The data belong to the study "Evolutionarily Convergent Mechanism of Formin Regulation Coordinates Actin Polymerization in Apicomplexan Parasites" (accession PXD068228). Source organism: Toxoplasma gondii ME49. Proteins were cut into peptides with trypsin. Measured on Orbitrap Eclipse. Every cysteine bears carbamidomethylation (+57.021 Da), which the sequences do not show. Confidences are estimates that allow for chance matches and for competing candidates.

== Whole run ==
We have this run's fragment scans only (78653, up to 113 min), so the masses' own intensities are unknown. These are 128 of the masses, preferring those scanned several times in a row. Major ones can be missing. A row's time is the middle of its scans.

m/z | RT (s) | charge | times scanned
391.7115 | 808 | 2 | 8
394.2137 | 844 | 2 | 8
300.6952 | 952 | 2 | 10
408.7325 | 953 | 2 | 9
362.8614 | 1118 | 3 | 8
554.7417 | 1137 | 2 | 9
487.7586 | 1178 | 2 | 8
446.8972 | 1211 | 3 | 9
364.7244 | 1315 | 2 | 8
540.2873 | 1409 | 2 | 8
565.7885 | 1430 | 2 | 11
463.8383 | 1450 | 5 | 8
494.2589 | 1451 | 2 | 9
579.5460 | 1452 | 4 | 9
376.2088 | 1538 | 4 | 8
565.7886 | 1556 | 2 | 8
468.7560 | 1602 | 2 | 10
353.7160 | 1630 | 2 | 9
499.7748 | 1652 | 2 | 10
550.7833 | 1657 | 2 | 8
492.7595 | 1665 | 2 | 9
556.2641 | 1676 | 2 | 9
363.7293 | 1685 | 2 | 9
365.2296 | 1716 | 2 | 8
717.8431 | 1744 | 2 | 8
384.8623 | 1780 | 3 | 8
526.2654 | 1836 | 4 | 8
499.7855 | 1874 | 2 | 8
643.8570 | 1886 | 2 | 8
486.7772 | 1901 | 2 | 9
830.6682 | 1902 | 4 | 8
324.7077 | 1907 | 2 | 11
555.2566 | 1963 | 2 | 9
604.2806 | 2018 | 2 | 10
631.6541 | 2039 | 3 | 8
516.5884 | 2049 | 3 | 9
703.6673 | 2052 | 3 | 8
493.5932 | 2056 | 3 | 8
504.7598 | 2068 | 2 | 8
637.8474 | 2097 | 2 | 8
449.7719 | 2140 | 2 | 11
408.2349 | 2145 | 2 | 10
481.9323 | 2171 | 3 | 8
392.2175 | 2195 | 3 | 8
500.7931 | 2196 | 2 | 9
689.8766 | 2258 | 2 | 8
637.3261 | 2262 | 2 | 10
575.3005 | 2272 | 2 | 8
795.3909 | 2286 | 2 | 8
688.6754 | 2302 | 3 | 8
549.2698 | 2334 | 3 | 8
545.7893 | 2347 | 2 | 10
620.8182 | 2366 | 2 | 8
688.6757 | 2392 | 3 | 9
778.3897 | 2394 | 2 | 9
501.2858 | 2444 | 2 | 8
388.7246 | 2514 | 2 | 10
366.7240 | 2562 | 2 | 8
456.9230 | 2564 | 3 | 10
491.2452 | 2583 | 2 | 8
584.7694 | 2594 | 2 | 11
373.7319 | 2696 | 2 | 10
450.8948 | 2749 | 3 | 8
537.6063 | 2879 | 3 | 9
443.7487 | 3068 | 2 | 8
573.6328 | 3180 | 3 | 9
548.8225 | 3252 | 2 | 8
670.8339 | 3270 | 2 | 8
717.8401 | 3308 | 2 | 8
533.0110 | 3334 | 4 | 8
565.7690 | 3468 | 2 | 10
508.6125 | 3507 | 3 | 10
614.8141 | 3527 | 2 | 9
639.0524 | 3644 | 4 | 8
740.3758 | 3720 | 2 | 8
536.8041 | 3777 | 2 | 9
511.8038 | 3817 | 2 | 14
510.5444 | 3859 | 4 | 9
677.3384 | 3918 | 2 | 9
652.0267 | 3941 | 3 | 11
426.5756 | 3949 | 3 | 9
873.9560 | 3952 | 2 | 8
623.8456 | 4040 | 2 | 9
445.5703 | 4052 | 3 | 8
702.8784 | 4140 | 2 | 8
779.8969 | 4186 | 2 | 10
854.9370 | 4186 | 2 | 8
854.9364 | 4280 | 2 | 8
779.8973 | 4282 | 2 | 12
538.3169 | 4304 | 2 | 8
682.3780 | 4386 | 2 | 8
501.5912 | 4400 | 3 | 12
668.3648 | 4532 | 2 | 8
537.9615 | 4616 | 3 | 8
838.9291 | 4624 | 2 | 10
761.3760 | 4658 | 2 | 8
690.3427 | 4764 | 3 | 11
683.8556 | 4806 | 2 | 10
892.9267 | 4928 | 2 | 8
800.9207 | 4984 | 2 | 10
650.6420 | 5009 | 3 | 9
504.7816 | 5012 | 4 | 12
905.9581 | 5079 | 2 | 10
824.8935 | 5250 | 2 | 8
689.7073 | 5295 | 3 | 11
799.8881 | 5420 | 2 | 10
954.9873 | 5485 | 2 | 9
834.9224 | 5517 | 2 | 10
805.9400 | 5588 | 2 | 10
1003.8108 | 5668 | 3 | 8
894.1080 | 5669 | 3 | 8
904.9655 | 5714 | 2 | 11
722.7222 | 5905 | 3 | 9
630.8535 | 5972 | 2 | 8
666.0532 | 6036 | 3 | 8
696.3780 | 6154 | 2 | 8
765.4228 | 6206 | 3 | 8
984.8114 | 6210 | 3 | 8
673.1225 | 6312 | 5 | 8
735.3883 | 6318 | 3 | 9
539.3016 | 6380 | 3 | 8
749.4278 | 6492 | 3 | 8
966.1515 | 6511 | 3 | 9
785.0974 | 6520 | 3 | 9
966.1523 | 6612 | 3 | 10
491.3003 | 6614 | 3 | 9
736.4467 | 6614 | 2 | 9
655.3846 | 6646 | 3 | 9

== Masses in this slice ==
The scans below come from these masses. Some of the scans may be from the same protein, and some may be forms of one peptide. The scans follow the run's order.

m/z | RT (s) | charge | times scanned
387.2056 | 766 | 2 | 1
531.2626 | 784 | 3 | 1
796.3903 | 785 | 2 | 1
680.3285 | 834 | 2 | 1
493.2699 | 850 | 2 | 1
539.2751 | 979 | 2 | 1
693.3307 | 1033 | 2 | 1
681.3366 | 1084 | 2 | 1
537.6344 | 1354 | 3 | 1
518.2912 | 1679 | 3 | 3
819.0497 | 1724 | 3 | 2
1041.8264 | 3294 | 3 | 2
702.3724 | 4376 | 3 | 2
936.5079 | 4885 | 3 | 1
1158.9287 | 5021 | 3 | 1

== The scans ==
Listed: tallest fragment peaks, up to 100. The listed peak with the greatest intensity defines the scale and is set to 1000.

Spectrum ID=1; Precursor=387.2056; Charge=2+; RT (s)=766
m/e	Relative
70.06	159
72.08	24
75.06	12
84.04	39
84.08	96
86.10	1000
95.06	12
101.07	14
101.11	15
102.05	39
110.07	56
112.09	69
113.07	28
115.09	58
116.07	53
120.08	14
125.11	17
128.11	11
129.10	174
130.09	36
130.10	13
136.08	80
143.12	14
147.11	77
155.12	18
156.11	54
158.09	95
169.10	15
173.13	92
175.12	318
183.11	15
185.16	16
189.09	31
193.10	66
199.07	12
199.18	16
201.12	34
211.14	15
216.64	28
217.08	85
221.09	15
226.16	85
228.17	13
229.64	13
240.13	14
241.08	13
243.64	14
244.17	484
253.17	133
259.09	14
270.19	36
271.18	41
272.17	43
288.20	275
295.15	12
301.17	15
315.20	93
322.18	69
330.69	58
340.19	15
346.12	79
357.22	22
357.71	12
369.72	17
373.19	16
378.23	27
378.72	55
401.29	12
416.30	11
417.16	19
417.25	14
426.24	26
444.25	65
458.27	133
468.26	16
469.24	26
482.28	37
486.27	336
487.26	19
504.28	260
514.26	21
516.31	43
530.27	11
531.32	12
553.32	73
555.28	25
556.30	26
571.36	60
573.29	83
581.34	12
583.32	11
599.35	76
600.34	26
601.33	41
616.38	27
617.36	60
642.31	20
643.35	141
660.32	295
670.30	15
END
Marked peaks: {"147.11": "y1", "244.17": "y2", "315.20": "y3", "444.25": "y4", "573.29": "y5", "660.32": "y6", "201.12": "b2", "129.10": "y1-H2O", "130.09": "y1-NH3", "226.16": "y2-H2O", "426.24": "y4-H2O", "555.28": "y5-H2O", "642.31": "y6-H2O", "183.11": "b2-H2O", "173.13": "a2", "346.12": "int SEE", "417.16": "int SEEA", "70.06": "immonium P", "84.04": "immonium E-H2O", "84.08": "immonium K-NH3", "86.10": "immonium L/I", "101.11": "immonium K", "102.05": "immonium E"}
Possible sequences:
1) LSEEAPK	almost certain
From: MIF4G domain-containing protein (TGME49_269180, S8GIM9)

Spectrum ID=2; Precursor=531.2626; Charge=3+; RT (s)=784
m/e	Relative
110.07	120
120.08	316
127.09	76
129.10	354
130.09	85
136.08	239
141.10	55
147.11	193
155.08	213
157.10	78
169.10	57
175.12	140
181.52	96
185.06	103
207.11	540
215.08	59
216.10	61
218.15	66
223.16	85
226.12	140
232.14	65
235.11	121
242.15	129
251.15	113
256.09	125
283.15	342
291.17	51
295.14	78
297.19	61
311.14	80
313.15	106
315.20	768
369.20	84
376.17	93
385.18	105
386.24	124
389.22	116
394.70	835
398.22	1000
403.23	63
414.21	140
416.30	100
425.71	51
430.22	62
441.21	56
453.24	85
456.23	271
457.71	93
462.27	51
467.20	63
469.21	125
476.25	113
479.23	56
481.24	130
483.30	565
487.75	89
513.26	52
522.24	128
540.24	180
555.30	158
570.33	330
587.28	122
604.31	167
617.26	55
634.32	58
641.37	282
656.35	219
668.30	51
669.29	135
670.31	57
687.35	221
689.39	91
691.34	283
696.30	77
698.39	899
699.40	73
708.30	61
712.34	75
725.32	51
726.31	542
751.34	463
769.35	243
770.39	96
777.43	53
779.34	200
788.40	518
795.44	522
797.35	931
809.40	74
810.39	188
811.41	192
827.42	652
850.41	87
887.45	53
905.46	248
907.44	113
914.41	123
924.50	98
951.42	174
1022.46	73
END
Marked peaks: {"147.11": "y1", "218.15": "y2", "315.20": "y3", "386.24": "y4", "483.30": "y5", "242.15": "y5++", "570.33": "y6", "641.37": "y7", "698.39": "y8", "795.44": "y9", "398.22": "y9++", "469.21": "b4", "235.11": "b4++", "540.24": "b5", "669.29": "b6", "726.31": "b7", "797.35": "b8", "951.42": "b10", "1022.46": "b11", "129.10": "y1-H2O", "130.09": "y1-NH3", "297.19": "y3-H2O", "777.43": "y9-H2O", "389.22": "y9-H2O++", "708.30": "b7-H2O", "779.34": "b8-H2O", "441.21": "a4", "769.35": "a8", "127.09": "int PG-CO", "141.10": "int AP-CO", "155.08": "int PG", "169.10": "int AP", "216.10": "int GAS", "226.12": "int GAP", "313.15": "int PGAS", "481.24": "int PGASPA", "110.07": "immonium H"}
Possible sequences:
1) TTEHAEGAPGASPAPAK	almost certain
From: MIF4G domain-containing protein (TGME49_269180, S8GIM9)
Probably mixed in: HLVVDEGHR, charge 2, m/z 531.28; its peaks: y1 175.12, b2 251.15, y3 369.20, y6 712.34, b8 887.45, y8 924.50

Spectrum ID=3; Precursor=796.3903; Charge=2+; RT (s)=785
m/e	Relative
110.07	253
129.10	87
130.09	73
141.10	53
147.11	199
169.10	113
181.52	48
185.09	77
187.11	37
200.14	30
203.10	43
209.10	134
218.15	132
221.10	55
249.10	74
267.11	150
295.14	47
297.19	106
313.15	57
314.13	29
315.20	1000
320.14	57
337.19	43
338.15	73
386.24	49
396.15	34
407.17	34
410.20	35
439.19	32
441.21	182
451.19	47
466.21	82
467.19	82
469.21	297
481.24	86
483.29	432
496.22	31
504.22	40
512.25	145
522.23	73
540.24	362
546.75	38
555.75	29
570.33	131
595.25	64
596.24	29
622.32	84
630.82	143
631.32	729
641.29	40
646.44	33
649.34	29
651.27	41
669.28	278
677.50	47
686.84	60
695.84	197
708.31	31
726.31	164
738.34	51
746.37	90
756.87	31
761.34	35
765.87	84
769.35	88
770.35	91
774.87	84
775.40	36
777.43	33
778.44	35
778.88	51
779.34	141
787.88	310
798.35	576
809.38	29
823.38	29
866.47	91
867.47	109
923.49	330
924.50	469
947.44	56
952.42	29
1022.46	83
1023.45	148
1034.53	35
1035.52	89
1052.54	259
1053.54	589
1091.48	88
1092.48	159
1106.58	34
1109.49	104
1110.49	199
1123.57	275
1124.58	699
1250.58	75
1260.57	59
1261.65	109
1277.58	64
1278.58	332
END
The same neutral mass as scan 2, at another charge and at about the same time. The peaks in common include scan 2's b7, b11, y1, y2, y3, y4, y5 and y6.
Marked peaks: {"147.11": "y1", "218.15": "y2", "315.20": "y3", "386.24": "y4", "483.29": "y5", "570.33": "y6", "866.47": "y10", "923.49": "y11", "1052.54": "y12", "1123.57": "y13", "630.82": "y14++", "203.10": "b2", "469.21": "b4", "540.24": "b5", "669.28": "b6", "726.31": "b7", "1022.46": "b11", "1109.49": "b12", "1277.58": "b14", "129.10": "y1-H2O", "130.09": "y1-NH3", "200.14": "y2-H2O", "297.19": "y3-H2O", "777.43": "y9-H2O", "1034.53": "y12-H2O", "185.09": "b2-H2O", "314.13": "b3-H2O", "451.19": "b4-H2O", "522.23": "b5-H2O", "651.27": "b6-H2O", "779.34": "b8-H2O", "1091.48": "b12-H2O", "441.21": "a4", "512.25": "a5", "641.29": "a6", "787.88": "precursor-NH3++", "141.10": "int AP-CO", "169.10": "int AP", "209.10": "int HA", "249.10": "int EH-H2O", "267.11": "int EH", "313.15": "int PGAS", "320.14": "int EHA-H2O", "337.19": "int PAPA", "338.15": "int EHA", "439.19": "int TEHA", "481.24": "int PGASPA", "110.07": "immonium H"}
Possible sequences:
1) TTEHAEGAPGASPAPAK	almost certain
From: MIF4G domain-containing protein (TGME49_269180, S8GIM9)

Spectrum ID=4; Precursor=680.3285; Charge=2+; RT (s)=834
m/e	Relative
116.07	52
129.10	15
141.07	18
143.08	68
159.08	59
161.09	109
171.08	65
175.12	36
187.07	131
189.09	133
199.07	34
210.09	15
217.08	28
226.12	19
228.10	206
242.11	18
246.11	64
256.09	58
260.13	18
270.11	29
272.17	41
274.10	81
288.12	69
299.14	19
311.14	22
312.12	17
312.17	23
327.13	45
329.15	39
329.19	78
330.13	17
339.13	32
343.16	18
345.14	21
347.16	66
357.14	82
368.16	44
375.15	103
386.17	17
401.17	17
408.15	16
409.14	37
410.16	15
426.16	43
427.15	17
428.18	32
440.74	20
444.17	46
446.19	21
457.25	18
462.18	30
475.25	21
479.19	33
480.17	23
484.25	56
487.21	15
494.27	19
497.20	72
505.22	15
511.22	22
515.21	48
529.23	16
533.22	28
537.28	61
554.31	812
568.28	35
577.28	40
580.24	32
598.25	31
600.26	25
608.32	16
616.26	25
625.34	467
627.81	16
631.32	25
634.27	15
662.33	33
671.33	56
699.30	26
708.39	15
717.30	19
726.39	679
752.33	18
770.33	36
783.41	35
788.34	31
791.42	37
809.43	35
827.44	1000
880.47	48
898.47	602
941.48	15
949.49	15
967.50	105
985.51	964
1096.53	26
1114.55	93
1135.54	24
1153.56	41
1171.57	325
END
Marked peaks: {"175.12": "y1", "272.17": "y2", "329.19": "y3", "457.25": "y4", "554.31": "y5", "625.34": "y6", "726.39": "y7", "827.44": "y8", "898.47": "y9", "985.51": "y10", "1114.55": "y11", "1171.57": "y12", "189.09": "b2", "246.11": "b3", "375.15": "b4", "462.18": "b5", "533.22": "b6", "634.27": "b7", "312.17": "y3-NH3", "537.28": "y5-NH3", "608.32": "y6-NH3", "708.39": "y7-H2O", "809.43": "y8-H2O", "880.47": "y9-H2O", "967.50": "y10-H2O", "484.25": "y10-H2O++", "1096.53": "y11-H2O", "1153.56": "y12-H2O", "577.28": "y12-H2O++", "627.81": "y13-H2O++", "171.08": "b2-H2O", "228.10": "b3-H2O", "357.14": "b4-H2O", "444.17": "b5-H2O", "515.21": "b6-H2O", "717.30": "b8-H2O", "788.34": "b9-H2O", "161.09": "a2", "347.16": "a4", "505.22": "a6", "671.33": "precursor-H2O++", "141.07": "int TG-H2O", "159.08": "int TG", "187.07": "int GE", "199.07": "int ES-H2O", "217.08": "int ES", "226.12": "int PQ", "242.11": "int SAT-H2O", "256.09": "int GES-H2O", "260.13": "int SAT", "270.11": "int TGE-H2O", "274.10": "int GES", "288.12": "int TGE", "345.14": "int GESA"}
Possible sequences:
1) STGESATTAPQGPR	almost certain
From: MIF4G domain-containing protein (TGME49_269180, S8GIM9)

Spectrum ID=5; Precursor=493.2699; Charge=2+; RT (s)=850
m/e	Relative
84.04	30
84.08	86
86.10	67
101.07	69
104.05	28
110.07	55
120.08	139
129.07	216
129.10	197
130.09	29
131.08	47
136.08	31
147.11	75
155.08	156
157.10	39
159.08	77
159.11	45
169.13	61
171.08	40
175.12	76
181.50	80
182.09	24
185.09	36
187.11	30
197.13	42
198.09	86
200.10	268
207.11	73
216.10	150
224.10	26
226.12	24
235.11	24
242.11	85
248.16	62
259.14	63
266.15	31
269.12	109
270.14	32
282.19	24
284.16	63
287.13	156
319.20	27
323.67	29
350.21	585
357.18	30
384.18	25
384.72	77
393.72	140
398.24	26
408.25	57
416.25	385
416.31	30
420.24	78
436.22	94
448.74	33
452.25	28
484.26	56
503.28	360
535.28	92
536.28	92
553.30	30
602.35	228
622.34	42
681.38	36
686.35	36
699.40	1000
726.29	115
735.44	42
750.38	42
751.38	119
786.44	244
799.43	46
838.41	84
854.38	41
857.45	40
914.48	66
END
Marked peaks: {"147.11": "y1", "248.16": "y2", "319.20": "y3", "416.25": "y4", "503.28": "y5", "602.35": "y6", "699.40": "y7", "350.21": "y7++", "786.44": "y8", "393.72": "y8++", "129.07": "b2", "200.10": "b3", "287.13": "b4", "384.18": "b5", "129.10": "y1-H2O", "130.09": "y1-NH3", "398.24": "y4-H2O", "384.72": "y8-H2O++", "420.24": "y9-H2O++", "182.09": "b3-H2O", "269.12": "b4-H2O", "101.07": "a2", "259.14": "a4", "484.26": "precursor-H2O++", "131.08": "int AS-CO", "157.10": "int SP-CO", "159.08": "int AS", "159.11": "int VS-CO", "169.13": "int PV-CO", "185.09": "int SP", "187.11": "int VS", "197.13": "int PV", "198.09": "int GAS-H2O", "216.10": "int GAS", "270.14": "int PAT", "284.16": "int SPV", "357.18": "int SPAT", "452.25": "int PVSPA", "553.30": "int PVSPAT", "84.08": "immonium K-NH3"}
Possible sequences:
1) AGASPVSPATK	almost certain
From: MIF4G domain-containing protein (TGME49_269180, S8GIM9)

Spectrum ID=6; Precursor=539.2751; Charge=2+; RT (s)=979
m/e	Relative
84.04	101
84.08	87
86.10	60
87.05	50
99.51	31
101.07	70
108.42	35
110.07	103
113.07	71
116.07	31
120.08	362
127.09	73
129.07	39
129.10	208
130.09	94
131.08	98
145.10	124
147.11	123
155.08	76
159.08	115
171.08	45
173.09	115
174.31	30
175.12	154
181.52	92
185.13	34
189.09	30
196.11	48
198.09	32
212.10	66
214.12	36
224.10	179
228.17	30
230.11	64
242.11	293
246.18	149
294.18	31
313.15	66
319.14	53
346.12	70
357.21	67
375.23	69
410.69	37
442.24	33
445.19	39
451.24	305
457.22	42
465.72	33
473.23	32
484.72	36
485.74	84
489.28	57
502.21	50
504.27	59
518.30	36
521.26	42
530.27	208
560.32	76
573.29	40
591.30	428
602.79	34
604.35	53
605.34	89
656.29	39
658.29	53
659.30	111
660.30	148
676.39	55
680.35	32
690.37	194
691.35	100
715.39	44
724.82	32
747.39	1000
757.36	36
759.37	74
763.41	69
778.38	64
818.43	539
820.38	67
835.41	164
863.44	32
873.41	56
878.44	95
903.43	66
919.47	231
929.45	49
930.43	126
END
Marked peaks: {"147.11": "y1", "246.18": "y2", "375.23": "y3", "504.27": "y4", "591.30": "y5", "690.37": "y6", "747.39": "y7", "818.43": "y8", "919.47": "y9", "159.08": "b2", "129.10": "y1-H2O", "130.09": "y1-NH3", "228.17": "y2-H2O", "357.21": "y3-H2O", "573.29": "y5-H2O", "451.24": "y9-H2O++", "242.11": "b3-H2O", "313.15": "b4-H2O", "131.08": "a2", "530.27": "precursor-H2O++", "101.07": "int AG-CO", "129.07": "int AG", "145.10": "int TA-CO", "155.08": "int TA-H2O", "171.08": "int ST-H2O", "173.09": "int TA", "189.09": "int ST", "212.10": "int TAG-H2O", "230.11": "int TAG", "346.12": "int SEE", "445.19": "int VSEE", "84.04": "immonium E-H2O", "84.08": "immonium K-NH3"}
Possible sequences:
1) ASTAGVSEEVK	almost certain
From: MIF4G domain-containing protein (TGME49_269180, S8GIM9)

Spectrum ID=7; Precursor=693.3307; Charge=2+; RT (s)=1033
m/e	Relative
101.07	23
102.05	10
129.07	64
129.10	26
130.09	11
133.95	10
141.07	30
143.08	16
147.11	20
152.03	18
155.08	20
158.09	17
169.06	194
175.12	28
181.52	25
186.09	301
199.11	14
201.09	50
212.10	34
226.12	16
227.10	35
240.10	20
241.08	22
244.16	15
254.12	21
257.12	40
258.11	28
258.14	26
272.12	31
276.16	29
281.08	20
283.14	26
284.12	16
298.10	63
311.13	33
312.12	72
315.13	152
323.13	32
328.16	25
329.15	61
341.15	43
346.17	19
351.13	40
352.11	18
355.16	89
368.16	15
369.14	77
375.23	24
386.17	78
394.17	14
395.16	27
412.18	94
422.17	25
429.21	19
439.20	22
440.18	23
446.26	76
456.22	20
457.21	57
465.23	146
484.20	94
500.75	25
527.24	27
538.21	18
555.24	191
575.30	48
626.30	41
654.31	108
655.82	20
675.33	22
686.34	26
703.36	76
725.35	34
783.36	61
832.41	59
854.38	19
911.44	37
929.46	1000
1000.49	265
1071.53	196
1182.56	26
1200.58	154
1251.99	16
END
Marked peaks: {"147.11": "y1", "276.16": "y2", "375.23": "y3", "446.26": "y4", "575.30": "y5", "703.36": "y6", "832.41": "y7", "929.46": "y8", "465.23": "y8++", "1000.49": "y9", "500.75": "y9++", "1071.53": "y10", "1200.58": "y11", "186.09": "b2", "315.13": "b3", "386.17": "b4", "457.21": "b5", "129.10": "y1-H2O", "130.09": "y1-NH3", "258.14": "y2-H2O", "686.34": "y6-NH3", "911.44": "y8-H2O", "1182.56": "y11-H2O", "655.82": "y12-H2O++", "169.06": "b2-NH3", "298.10": "b3-NH3", "368.16": "b4-H2O", "369.14": "b4-NH3", "439.20": "b5-H2O", "440.18": "b5-NH3", "158.09": "a2", "429.21": "a5", "143.08": "int AA", "199.11": "int PE-CO", "201.09": "int EA", "227.10": "int PE", "240.10": "int QE-H2O", "254.12": "int EAA-H2O", "258.11": "int QE", "272.12": "int EAA", "311.13": "int QEA-H2O", "329.15": "int QEA", "355.16": "int PEQ", "484.20": "int PEQE", "555.24": "int PEQEA", "654.31": "int PEQEAV", "101.07": "immonium Q", "102.05": "immonium E"}
Possible sequences:
1) GQEAAPEQEAVEK	almost certain
From: MIF4G domain-containing protein (TGME49_269180, S8GIM9)

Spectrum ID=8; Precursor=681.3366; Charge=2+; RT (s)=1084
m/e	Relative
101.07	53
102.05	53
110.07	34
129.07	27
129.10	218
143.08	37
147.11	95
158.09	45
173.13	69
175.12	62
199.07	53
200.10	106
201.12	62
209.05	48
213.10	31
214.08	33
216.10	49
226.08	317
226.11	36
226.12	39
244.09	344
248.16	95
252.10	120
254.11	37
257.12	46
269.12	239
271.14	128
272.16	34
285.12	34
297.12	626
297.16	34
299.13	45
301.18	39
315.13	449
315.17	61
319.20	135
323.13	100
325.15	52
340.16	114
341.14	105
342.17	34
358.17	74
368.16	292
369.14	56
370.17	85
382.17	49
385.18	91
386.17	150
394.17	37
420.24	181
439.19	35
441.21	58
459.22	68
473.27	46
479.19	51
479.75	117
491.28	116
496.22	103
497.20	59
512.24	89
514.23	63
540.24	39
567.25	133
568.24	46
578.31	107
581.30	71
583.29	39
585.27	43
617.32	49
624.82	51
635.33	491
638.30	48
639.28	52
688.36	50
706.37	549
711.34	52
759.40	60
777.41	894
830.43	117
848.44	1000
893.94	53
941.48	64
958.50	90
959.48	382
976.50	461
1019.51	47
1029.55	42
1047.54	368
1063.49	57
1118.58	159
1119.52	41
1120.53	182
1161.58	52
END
Marked peaks: {"147.11": "y1", "248.16": "y2", "319.20": "y3", "420.24": "y4", "491.28": "y5", "578.31": "y6", "635.33": "y7", "706.37": "y8", "777.41": "y9", "848.44": "y10", "976.50": "y11", "1047.54": "y12", "1118.58": "y13", "244.09": "b2", "315.13": "b3", "386.17": "b4", "514.23": "b5", "585.27": "b6", "129.10": "y1-H2O", "301.18": "y3-H2O", "473.27": "y5-H2O", "617.32": "y7-H2O", "688.36": "y8-H2O", "759.40": "y9-H2O", "830.43": "y10-H2O", "958.50": "y11-H2O", "959.48": "y11-NH3", "479.75": "y11-H2O++", "226.08": "b2-H2O", "297.12": "b3-H2O", "368.16": "b4-H2O", "369.14": "b4-NH3", "496.22": "b5-H2O", "497.20": "b5-NH3", "567.25": "b6-H2O", "102.05": "a1", "216.10": "a2", "358.17": "a4", "129.07": "int AG", "143.08": "int AA", "200.10": "int AQ", "257.12": "int NAA", "271.14": "int AAQ", "385.18": "int NAAQ", "101.07": "immonium Q"}
Possible sequences:
1) ENAAQAAAGSATATK	almost certain
From: MIF4G domain-containing protein (TGME49_269180, S8GIM9)

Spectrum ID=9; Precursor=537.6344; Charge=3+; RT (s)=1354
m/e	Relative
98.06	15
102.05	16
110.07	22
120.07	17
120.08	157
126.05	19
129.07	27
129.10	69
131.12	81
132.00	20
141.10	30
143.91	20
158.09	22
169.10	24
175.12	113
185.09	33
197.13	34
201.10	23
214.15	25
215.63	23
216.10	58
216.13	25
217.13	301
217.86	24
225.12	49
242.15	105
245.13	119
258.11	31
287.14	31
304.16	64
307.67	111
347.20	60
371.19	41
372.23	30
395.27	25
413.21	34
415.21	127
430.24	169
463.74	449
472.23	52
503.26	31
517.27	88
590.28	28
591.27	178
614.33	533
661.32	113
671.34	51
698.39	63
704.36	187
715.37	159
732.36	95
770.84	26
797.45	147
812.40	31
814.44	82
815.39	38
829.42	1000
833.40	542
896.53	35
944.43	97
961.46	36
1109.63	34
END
Marked peaks: {"175.12": "y1", "430.24": "y4", "215.63": "y4++", "517.27": "y5", "614.33": "y6", "307.67": "y6++", "715.37": "y7", "814.44": "y8", "1109.63": "y11", "216.10": "b2", "287.14": "b3", "698.39": "b7", "797.45": "b8", "896.53": "b9", "158.09": "y1-NH3", "413.21": "y4-NH3"}
Possible sequences:
1) TNASKPVVVTPSPSAR	almost certain
From: MIF4G domain-containing protein (TGME49_269180, S8GIM9)
Probably mixed in: LQELEDTAR, charge 2, m/z 537.78; its peaks: b2 242.15, y3 347.20, b3 371.19, y5 591.27, y6 704.36, y7 833.40, y8 961.46

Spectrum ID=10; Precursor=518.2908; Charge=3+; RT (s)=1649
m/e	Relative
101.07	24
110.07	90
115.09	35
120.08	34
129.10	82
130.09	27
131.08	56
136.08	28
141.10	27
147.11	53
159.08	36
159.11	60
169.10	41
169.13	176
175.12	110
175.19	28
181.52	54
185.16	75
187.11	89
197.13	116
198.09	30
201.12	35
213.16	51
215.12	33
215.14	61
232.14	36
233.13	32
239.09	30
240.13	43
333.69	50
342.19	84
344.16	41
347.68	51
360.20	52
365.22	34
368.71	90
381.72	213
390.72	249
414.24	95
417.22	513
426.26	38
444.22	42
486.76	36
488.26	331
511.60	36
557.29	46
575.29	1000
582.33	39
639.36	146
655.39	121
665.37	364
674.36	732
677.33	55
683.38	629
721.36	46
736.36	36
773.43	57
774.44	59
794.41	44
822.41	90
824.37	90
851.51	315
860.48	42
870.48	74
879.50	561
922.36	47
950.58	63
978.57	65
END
Marked peaks: {"175.12": "y1", "232.14": "y2", "360.20": "y3", "417.22": "y4", "488.26": "y5", "575.29": "y6", "674.36": "y7", "773.43": "y8", "870.48": "y9", "414.24": "b4", "582.33": "b6", "683.38": "b7", "342.19": "b7++", "390.72": "b8++", "879.50": "b9", "978.57": "b10", "215.12": "y2-NH3", "639.36": "y13-H2O++", "240.13": "b3-H2O", "665.37": "b7-H2O", "381.72": "b8-H2O++", "655.39": "a7", "851.51": "a9", "950.58": "a10", "131.08": "int SA-CO", "141.10": "int PA-CO", "159.08": "int SA", "159.11": "int VS-CO", "169.10": "int PA", "169.13": "int PV-CO", "187.11": "int VS", "197.13": "int PV", "201.12": "int SI", "344.16": "int SAGQ", "101.07": "immonium Q"}
Possible sequences:
1) GSIRPATPVVSAGQGR	almost certain
From: MIF4G domain-containing protein (TGME49_269180, S8GIM9)

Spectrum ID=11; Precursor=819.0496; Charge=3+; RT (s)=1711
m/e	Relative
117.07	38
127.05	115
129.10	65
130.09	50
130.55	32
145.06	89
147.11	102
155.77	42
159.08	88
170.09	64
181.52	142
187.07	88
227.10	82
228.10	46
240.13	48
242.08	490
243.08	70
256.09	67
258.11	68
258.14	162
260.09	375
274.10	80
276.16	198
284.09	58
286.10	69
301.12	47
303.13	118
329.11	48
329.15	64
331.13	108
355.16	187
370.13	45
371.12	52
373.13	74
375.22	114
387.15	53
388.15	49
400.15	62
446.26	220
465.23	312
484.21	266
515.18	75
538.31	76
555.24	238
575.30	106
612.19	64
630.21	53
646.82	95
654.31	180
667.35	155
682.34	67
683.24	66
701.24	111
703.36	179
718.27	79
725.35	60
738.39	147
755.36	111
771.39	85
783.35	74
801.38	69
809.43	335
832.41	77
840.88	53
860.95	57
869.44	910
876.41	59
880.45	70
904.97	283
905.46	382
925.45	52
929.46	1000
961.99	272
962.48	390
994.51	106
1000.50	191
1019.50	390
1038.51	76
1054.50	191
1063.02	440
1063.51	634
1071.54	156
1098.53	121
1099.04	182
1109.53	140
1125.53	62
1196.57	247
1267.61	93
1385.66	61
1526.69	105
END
Relative to scan 7, the neutral mass is about 1069.48 Da heavier. Shared peaks include scan 7's y4, y5, y6, y7, y8, y8++, y9 and y10. Shifted by that mass: scan 7's b5 to 1526.69 (b16 here).
Marked peaks: {"147.11": "y1", "276.16": "y2", "375.22": "y3", "446.26": "y4", "575.30": "y5", "703.36": "y6", "832.41": "y7", "929.46": "y8", "465.23": "y8++", "1000.50": "y9", "1071.54": "y10", "1385.66": "y13", "771.39": "y14++", "869.44": "y16++", "904.97": "y17++", "961.99": "y18++", "1019.50": "y19++", "1063.02": "y20++", "1098.53": "y21++", "145.06": "b2", "260.09": "b3", "331.13": "b4", "718.27": "b8", "1526.69": "b16", "129.10": "y1-H2O", "130.09": "y1-NH3", "258.14": "y2-H2O", "1054.50": "y10-NH3", "127.05": "b2-H2O", "242.08": "b3-H2O", "400.15": "b5-H2O", "515.18": "b6-H2O", "630.21": "b7-NH3", "701.24": "b8-NH3", "117.07": "a2", "303.13": "a4", "159.08": "int AS", "187.07": "int DA", "227.10": "int PE", "240.13": "int AAP", "256.09": "int SDA-H2O", "258.11": "int QE", "274.10": "int SDA", "301.12": "int DNA", "329.15": "int QEA", "355.16": "int PEQ", "387.15": "int EQE", "388.15": "int ASDN", "484.21": "int PEQE", "538.31": "int PVRGQ", "555.24": "int PEQEA", "654.31": "int PEQEAV", "667.35": "int PVRGQE", "243.08": "b3-H2O isotope", "905.46": "y17++ isotope", "962.48": "y18++ isotope", "1063.51": "y20++ isotope", "1099.04": "y21++ isotope"}
Possible sequences:
1) GSDASDNAPVRGQEAAPEQEAVEK	almost certain
From: MIF4G domain-containing protein (TGME49_269180, S8GIM9)

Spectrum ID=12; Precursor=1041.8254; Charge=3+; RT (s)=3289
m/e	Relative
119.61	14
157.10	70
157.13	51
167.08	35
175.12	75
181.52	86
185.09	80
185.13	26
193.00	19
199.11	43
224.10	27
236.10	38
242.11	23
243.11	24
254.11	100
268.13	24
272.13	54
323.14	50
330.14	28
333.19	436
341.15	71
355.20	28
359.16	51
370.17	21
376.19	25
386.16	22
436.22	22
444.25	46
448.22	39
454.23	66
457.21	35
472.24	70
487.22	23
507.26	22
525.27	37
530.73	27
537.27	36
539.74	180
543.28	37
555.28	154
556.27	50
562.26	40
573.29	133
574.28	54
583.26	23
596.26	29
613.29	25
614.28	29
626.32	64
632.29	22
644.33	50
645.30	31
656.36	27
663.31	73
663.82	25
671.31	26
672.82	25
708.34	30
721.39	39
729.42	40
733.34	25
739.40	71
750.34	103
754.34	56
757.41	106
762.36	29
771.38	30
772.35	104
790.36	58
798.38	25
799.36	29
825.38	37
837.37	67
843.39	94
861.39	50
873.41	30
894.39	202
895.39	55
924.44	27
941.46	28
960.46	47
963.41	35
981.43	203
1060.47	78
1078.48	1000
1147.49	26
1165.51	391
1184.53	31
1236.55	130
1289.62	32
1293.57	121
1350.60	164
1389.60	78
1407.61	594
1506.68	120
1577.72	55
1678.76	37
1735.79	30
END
Marked peaks: {"175.12": "y1", "333.19": "y3", "448.22": "y4", "562.26": "y5", "663.31": "y6", "750.34": "y7", "837.37": "y8", "894.39": "y9", "981.43": "y10", "1078.48": "y11", "539.74": "y11++", "1165.51": "y12", "583.26": "y12++", "1236.55": "y13", "1293.57": "y14", "1350.60": "y15", "1407.61": "y16", "1506.68": "y17", "1577.72": "y18", "1678.76": "y19", "1735.79": "y20", "185.13": "b2", "543.28": "b6", "656.36": "b7", "757.41": "b8", "645.30": "y6-H2O", "963.41": "y10-H2O", "1060.47": "y11-H2O", "530.73": "y11-H2O++", "1389.60": "y16-H2O", "525.27": "b6-H2O", "739.40": "b8-H2O", "157.13": "a2", "729.42": "a8", "157.10": "int VG", "167.08": "int PS-H2O", "185.09": "int PS", "199.11": "int TP", "224.10": "int PSG-H2O", "242.11": "int PSG", "243.11": "int GGGA", "254.11": "int PSS-H2O", "272.13": "int PSS", "359.16": "int PSSS", "472.24": "int PSSSL", "573.29": "int PSSSLT"}
Possible sequences:
1) ALPSSSLTPTSTSGTGTAVGGGASPSGSSTNDGTR	almost certain
From: MIF4G domain-containing protein (TGME49_269180, S8GIM9)

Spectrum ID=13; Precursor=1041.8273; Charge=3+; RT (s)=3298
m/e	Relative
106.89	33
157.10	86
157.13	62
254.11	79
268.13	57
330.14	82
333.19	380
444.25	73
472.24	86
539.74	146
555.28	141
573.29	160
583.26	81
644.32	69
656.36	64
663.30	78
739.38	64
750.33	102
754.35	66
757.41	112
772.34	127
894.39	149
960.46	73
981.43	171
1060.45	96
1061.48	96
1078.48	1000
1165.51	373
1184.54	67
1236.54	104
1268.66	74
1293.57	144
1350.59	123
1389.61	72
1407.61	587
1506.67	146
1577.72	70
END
Same precursor as scan 12 and at about the same time. The peaks in common include that scan's y12, y12++, y13, y14, y15, y16, y17 and y18.
Marked peaks: {"333.19": "y3", "663.30": "y6", "750.33": "y7", "894.39": "y9", "981.43": "y10", "1078.48": "y11", "539.74": "y11++", "1165.51": "y12", "583.26": "y12++", "1236.54": "y13", "1293.57": "y14", "1350.59": "y15", "1407.61": "y16", "1506.67": "y17", "1577.72": "y18", "656.36": "b7", "757.41": "b8", "1060.45": "y11-H2O", "1389.61": "y16-H2O", "157.13": "a2", "157.10": "int VG", "472.24": "int PSSSL", "573.29": "int PSSSLT"}
Possible sequences:
1) ALPSSSLTPTSTSGTGTAVGGGASPSGSSTNDGTR	highly likely
From: MIF4G domain-containing protein (TGME49_269180, S8GIM9)

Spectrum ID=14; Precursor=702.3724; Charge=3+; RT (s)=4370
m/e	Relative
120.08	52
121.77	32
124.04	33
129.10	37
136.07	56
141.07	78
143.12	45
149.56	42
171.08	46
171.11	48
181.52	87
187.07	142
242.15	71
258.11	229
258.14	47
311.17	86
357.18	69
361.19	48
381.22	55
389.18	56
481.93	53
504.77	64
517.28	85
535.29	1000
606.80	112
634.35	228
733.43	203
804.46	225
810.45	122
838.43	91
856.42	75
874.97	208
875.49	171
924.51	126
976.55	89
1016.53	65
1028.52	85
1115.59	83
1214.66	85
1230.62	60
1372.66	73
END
Marked peaks: {"381.22": "y3", "535.29": "y5", "634.35": "y6", "733.43": "y7", "804.46": "y8", "875.49": "y9", "976.55": "y10", "810.45": "y16++", "874.97": "y17++", "924.51": "y18++", "187.07": "b2", "258.11": "b3", "357.18": "b4", "1028.52": "b10", "1230.62": "b12", "1372.66": "b14", "129.10": "y1-H2O", "517.28": "y5-H2O", "606.80": "b12-H2O++", "143.12": "int AV-CO", "171.11": "int AV", "242.15": "int AAV", "120.08": "immonium F"}
Possible sequences:
1) ADAVEFRPAATTAAVVPGSFK	almost certain
From: MIF4G domain-containing protein (TGME49_269180, S8GIM9)

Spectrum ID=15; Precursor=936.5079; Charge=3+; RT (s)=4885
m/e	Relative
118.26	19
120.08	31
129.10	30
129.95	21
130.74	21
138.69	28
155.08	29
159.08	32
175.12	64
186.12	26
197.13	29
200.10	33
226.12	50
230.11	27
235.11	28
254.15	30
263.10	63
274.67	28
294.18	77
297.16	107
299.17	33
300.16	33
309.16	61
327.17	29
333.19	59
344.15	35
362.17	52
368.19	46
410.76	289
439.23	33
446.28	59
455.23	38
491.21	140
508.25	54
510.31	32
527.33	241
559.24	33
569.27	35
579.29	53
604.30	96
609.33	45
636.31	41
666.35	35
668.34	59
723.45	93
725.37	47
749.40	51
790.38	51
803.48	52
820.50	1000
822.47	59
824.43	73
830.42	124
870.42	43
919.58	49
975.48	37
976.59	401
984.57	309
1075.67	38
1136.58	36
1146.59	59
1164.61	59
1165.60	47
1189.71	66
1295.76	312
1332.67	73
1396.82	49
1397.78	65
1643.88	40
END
Marked peaks: {"175.12": "y1", "527.33": "y5", "723.45": "y7", "820.50": "y8", "410.76": "y8++", "919.58": "y9", "976.59": "y10", "1075.67": "y11", "1189.71": "y12", "822.47": "y17++", "159.08": "b2", "327.17": "b4", "455.23": "b5", "824.43": "b10", "1164.61": "b14", "510.31": "y5-NH3", "803.48": "y8-NH3", "309.16": "b4-H2O", "508.25": "b6-H2O", "579.29": "b7-H2O", "636.31": "b8-H2O", "749.40": "b9-H2O", "975.48": "b12-NH3", "1146.59": "b14-H2O", "299.17": "a4", "155.08": "int GP", "200.10": "int AQ", "226.12": "int GPA", "254.15": "int GVP", "294.18": "int VPP", "297.16": "int PAQ", "368.19": "int APAQ", "439.23": "int PAQAA", "569.27": "int PGATQN"}
Possible sequences:
1) SAPAQAAGLGPATAPGATQNVGVPPVPGVVR	highly likely
From: MIF4G domain-containing protein (TGME49_269180, S8GIM9)

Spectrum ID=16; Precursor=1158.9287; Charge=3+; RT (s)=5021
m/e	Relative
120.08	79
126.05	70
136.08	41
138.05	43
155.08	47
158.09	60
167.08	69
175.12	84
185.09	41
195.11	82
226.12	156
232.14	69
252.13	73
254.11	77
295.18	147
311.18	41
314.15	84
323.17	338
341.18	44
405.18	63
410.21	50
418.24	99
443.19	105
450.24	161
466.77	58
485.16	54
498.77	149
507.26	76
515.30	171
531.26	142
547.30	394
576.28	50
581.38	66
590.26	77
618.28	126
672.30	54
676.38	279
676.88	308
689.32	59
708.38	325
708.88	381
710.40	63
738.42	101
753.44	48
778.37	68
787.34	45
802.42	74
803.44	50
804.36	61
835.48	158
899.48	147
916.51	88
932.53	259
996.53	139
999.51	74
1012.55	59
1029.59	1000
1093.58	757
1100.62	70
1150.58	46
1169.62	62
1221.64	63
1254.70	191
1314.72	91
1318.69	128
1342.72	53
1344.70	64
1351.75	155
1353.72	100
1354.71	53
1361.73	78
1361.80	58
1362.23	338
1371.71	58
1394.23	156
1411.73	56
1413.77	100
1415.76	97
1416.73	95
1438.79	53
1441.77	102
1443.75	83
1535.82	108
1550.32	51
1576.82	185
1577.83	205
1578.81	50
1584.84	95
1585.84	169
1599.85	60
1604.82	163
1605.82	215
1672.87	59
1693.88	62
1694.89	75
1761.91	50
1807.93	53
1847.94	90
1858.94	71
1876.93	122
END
Marked peaks: {"175.12": "y1", "802.42": "y8", "899.48": "y9", "450.24": "y9++", "996.53": "y10", "498.77": "y10++", "1093.58": "y11", "547.30": "y11++", "1221.64": "y13", "1318.69": "y14", "1415.76": "y15", "708.38": "y15++", "1599.85": "y17", "314.15": "b3", "443.19": "b4", "590.26": "b5", "689.32": "b6", "999.51": "b9", "1342.72": "b12", "1441.77": "b13", "1604.82": "b14", "835.48": "y9-CH4SO", "418.24": "y9-CH4SO++", "932.53": "y10-CH4SO", "466.77": "y10-CH4SO++", "1029.59": "y11-CH4SO", "515.30": "y11-CH4SO++", "1100.62": "y12-CH4SO", "1254.70": "y14-CH4SO", "1351.75": "y15-CH4SO", "676.38": "y15-CH4SO++", "1438.79": "y16-CH4SO", "672.30": "b6-NH3", "1858.94": "b17-NH3", "158.09": "a2", "1413.77": "a13", "1576.82": "a14", "226.12": "int PGA", "252.13": "int PPG", "311.18": "int PGR", "323.17": "int PPGA", "405.18": "int QEF", "507.26": "int PSPPGA", "120.08": "immonium F", "136.08": "immonium Y", "676.88": "y15-CH4SO++ isotope", "708.88": "y15++ isotope", "1577.83": "a14 isotope", "1605.82": "b14 isotope"}
Possible sequences:
1) NAQEFVPGRPFVVYPSSPSPPGAPPPPM[Oxidation]AGALAR	almost certain
From: MIF4G domain-containing protein (TGME49_269180, S8GIM9)

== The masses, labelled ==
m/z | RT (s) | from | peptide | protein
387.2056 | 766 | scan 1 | LSEEAPK | MIF4G domain-containing protein (S8GIM9)
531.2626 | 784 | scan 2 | TTEHAEGAPGASPAPAK | MIF4G domain-containing protein (S8GIM9)
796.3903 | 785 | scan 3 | TTEHAEGAPGASPAPAK | MIF4G domain-containing protein (S8GIM9)
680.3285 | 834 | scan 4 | STGESATTAPQGPR | MIF4G domain-containing protein (S8GIM9)
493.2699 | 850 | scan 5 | AGASPVSPATK | MIF4G domain-containing protein (S8GIM9)
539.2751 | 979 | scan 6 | ASTAGVSEEVK | MIF4G domain-containing protein (S8GIM9)
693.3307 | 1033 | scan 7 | GQEAAPEQEAVEK | MIF4G domain-containing protein (S8GIM9)
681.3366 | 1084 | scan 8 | ENAAQAAAGSATATK | MIF4G domain-containing protein (S8GIM9)
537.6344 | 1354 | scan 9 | TNASKPVVVTPSPSAR | MIF4G domain-containing protein (S8GIM9)
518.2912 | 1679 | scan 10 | GSIRPATPVVSAGQGR | MIF4G domain-containing protein (S8GIM9)
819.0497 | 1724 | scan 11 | GSDASDNAPVRGQEAAPEQEAVEK | MIF4G domain-containing protein (S8GIM9)
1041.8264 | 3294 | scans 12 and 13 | ALPSSSLTPTSTSGTGTAVGGGASPSGSSTNDGTR | MIF4G domain-containing protein (S8GIM9)
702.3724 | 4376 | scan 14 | ADAVEFRPAATTAAVVPGSFK | MIF4G domain-containing protein (S8GIM9)
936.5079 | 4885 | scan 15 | SAPAQAAGLGPATAPGATQNVGVPPVPGVVR | MIF4G domain-containing protein (S8GIM9)
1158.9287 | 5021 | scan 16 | NAQEFVPGRPFVVYPSSPSPPGAPPPPM[Oxidation]AGALAR | MIF4G domain-containing protein (S8GIM9)

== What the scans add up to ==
- Scans 1, 2, 3, 4, 5, 6, 7, 8, 9, 10, 11, 12, 13, 14, 15 and 16: 14 peptides of MIF4G domain-containing protein (TGME49_269180, S8GIM9). These scans cover residues 254-274, 337-401, 656-666, 699-715, 726-760, 816-822, 858-872, 895-910, 921-958, 966-981 and 1000-1010 of its 2668 residues.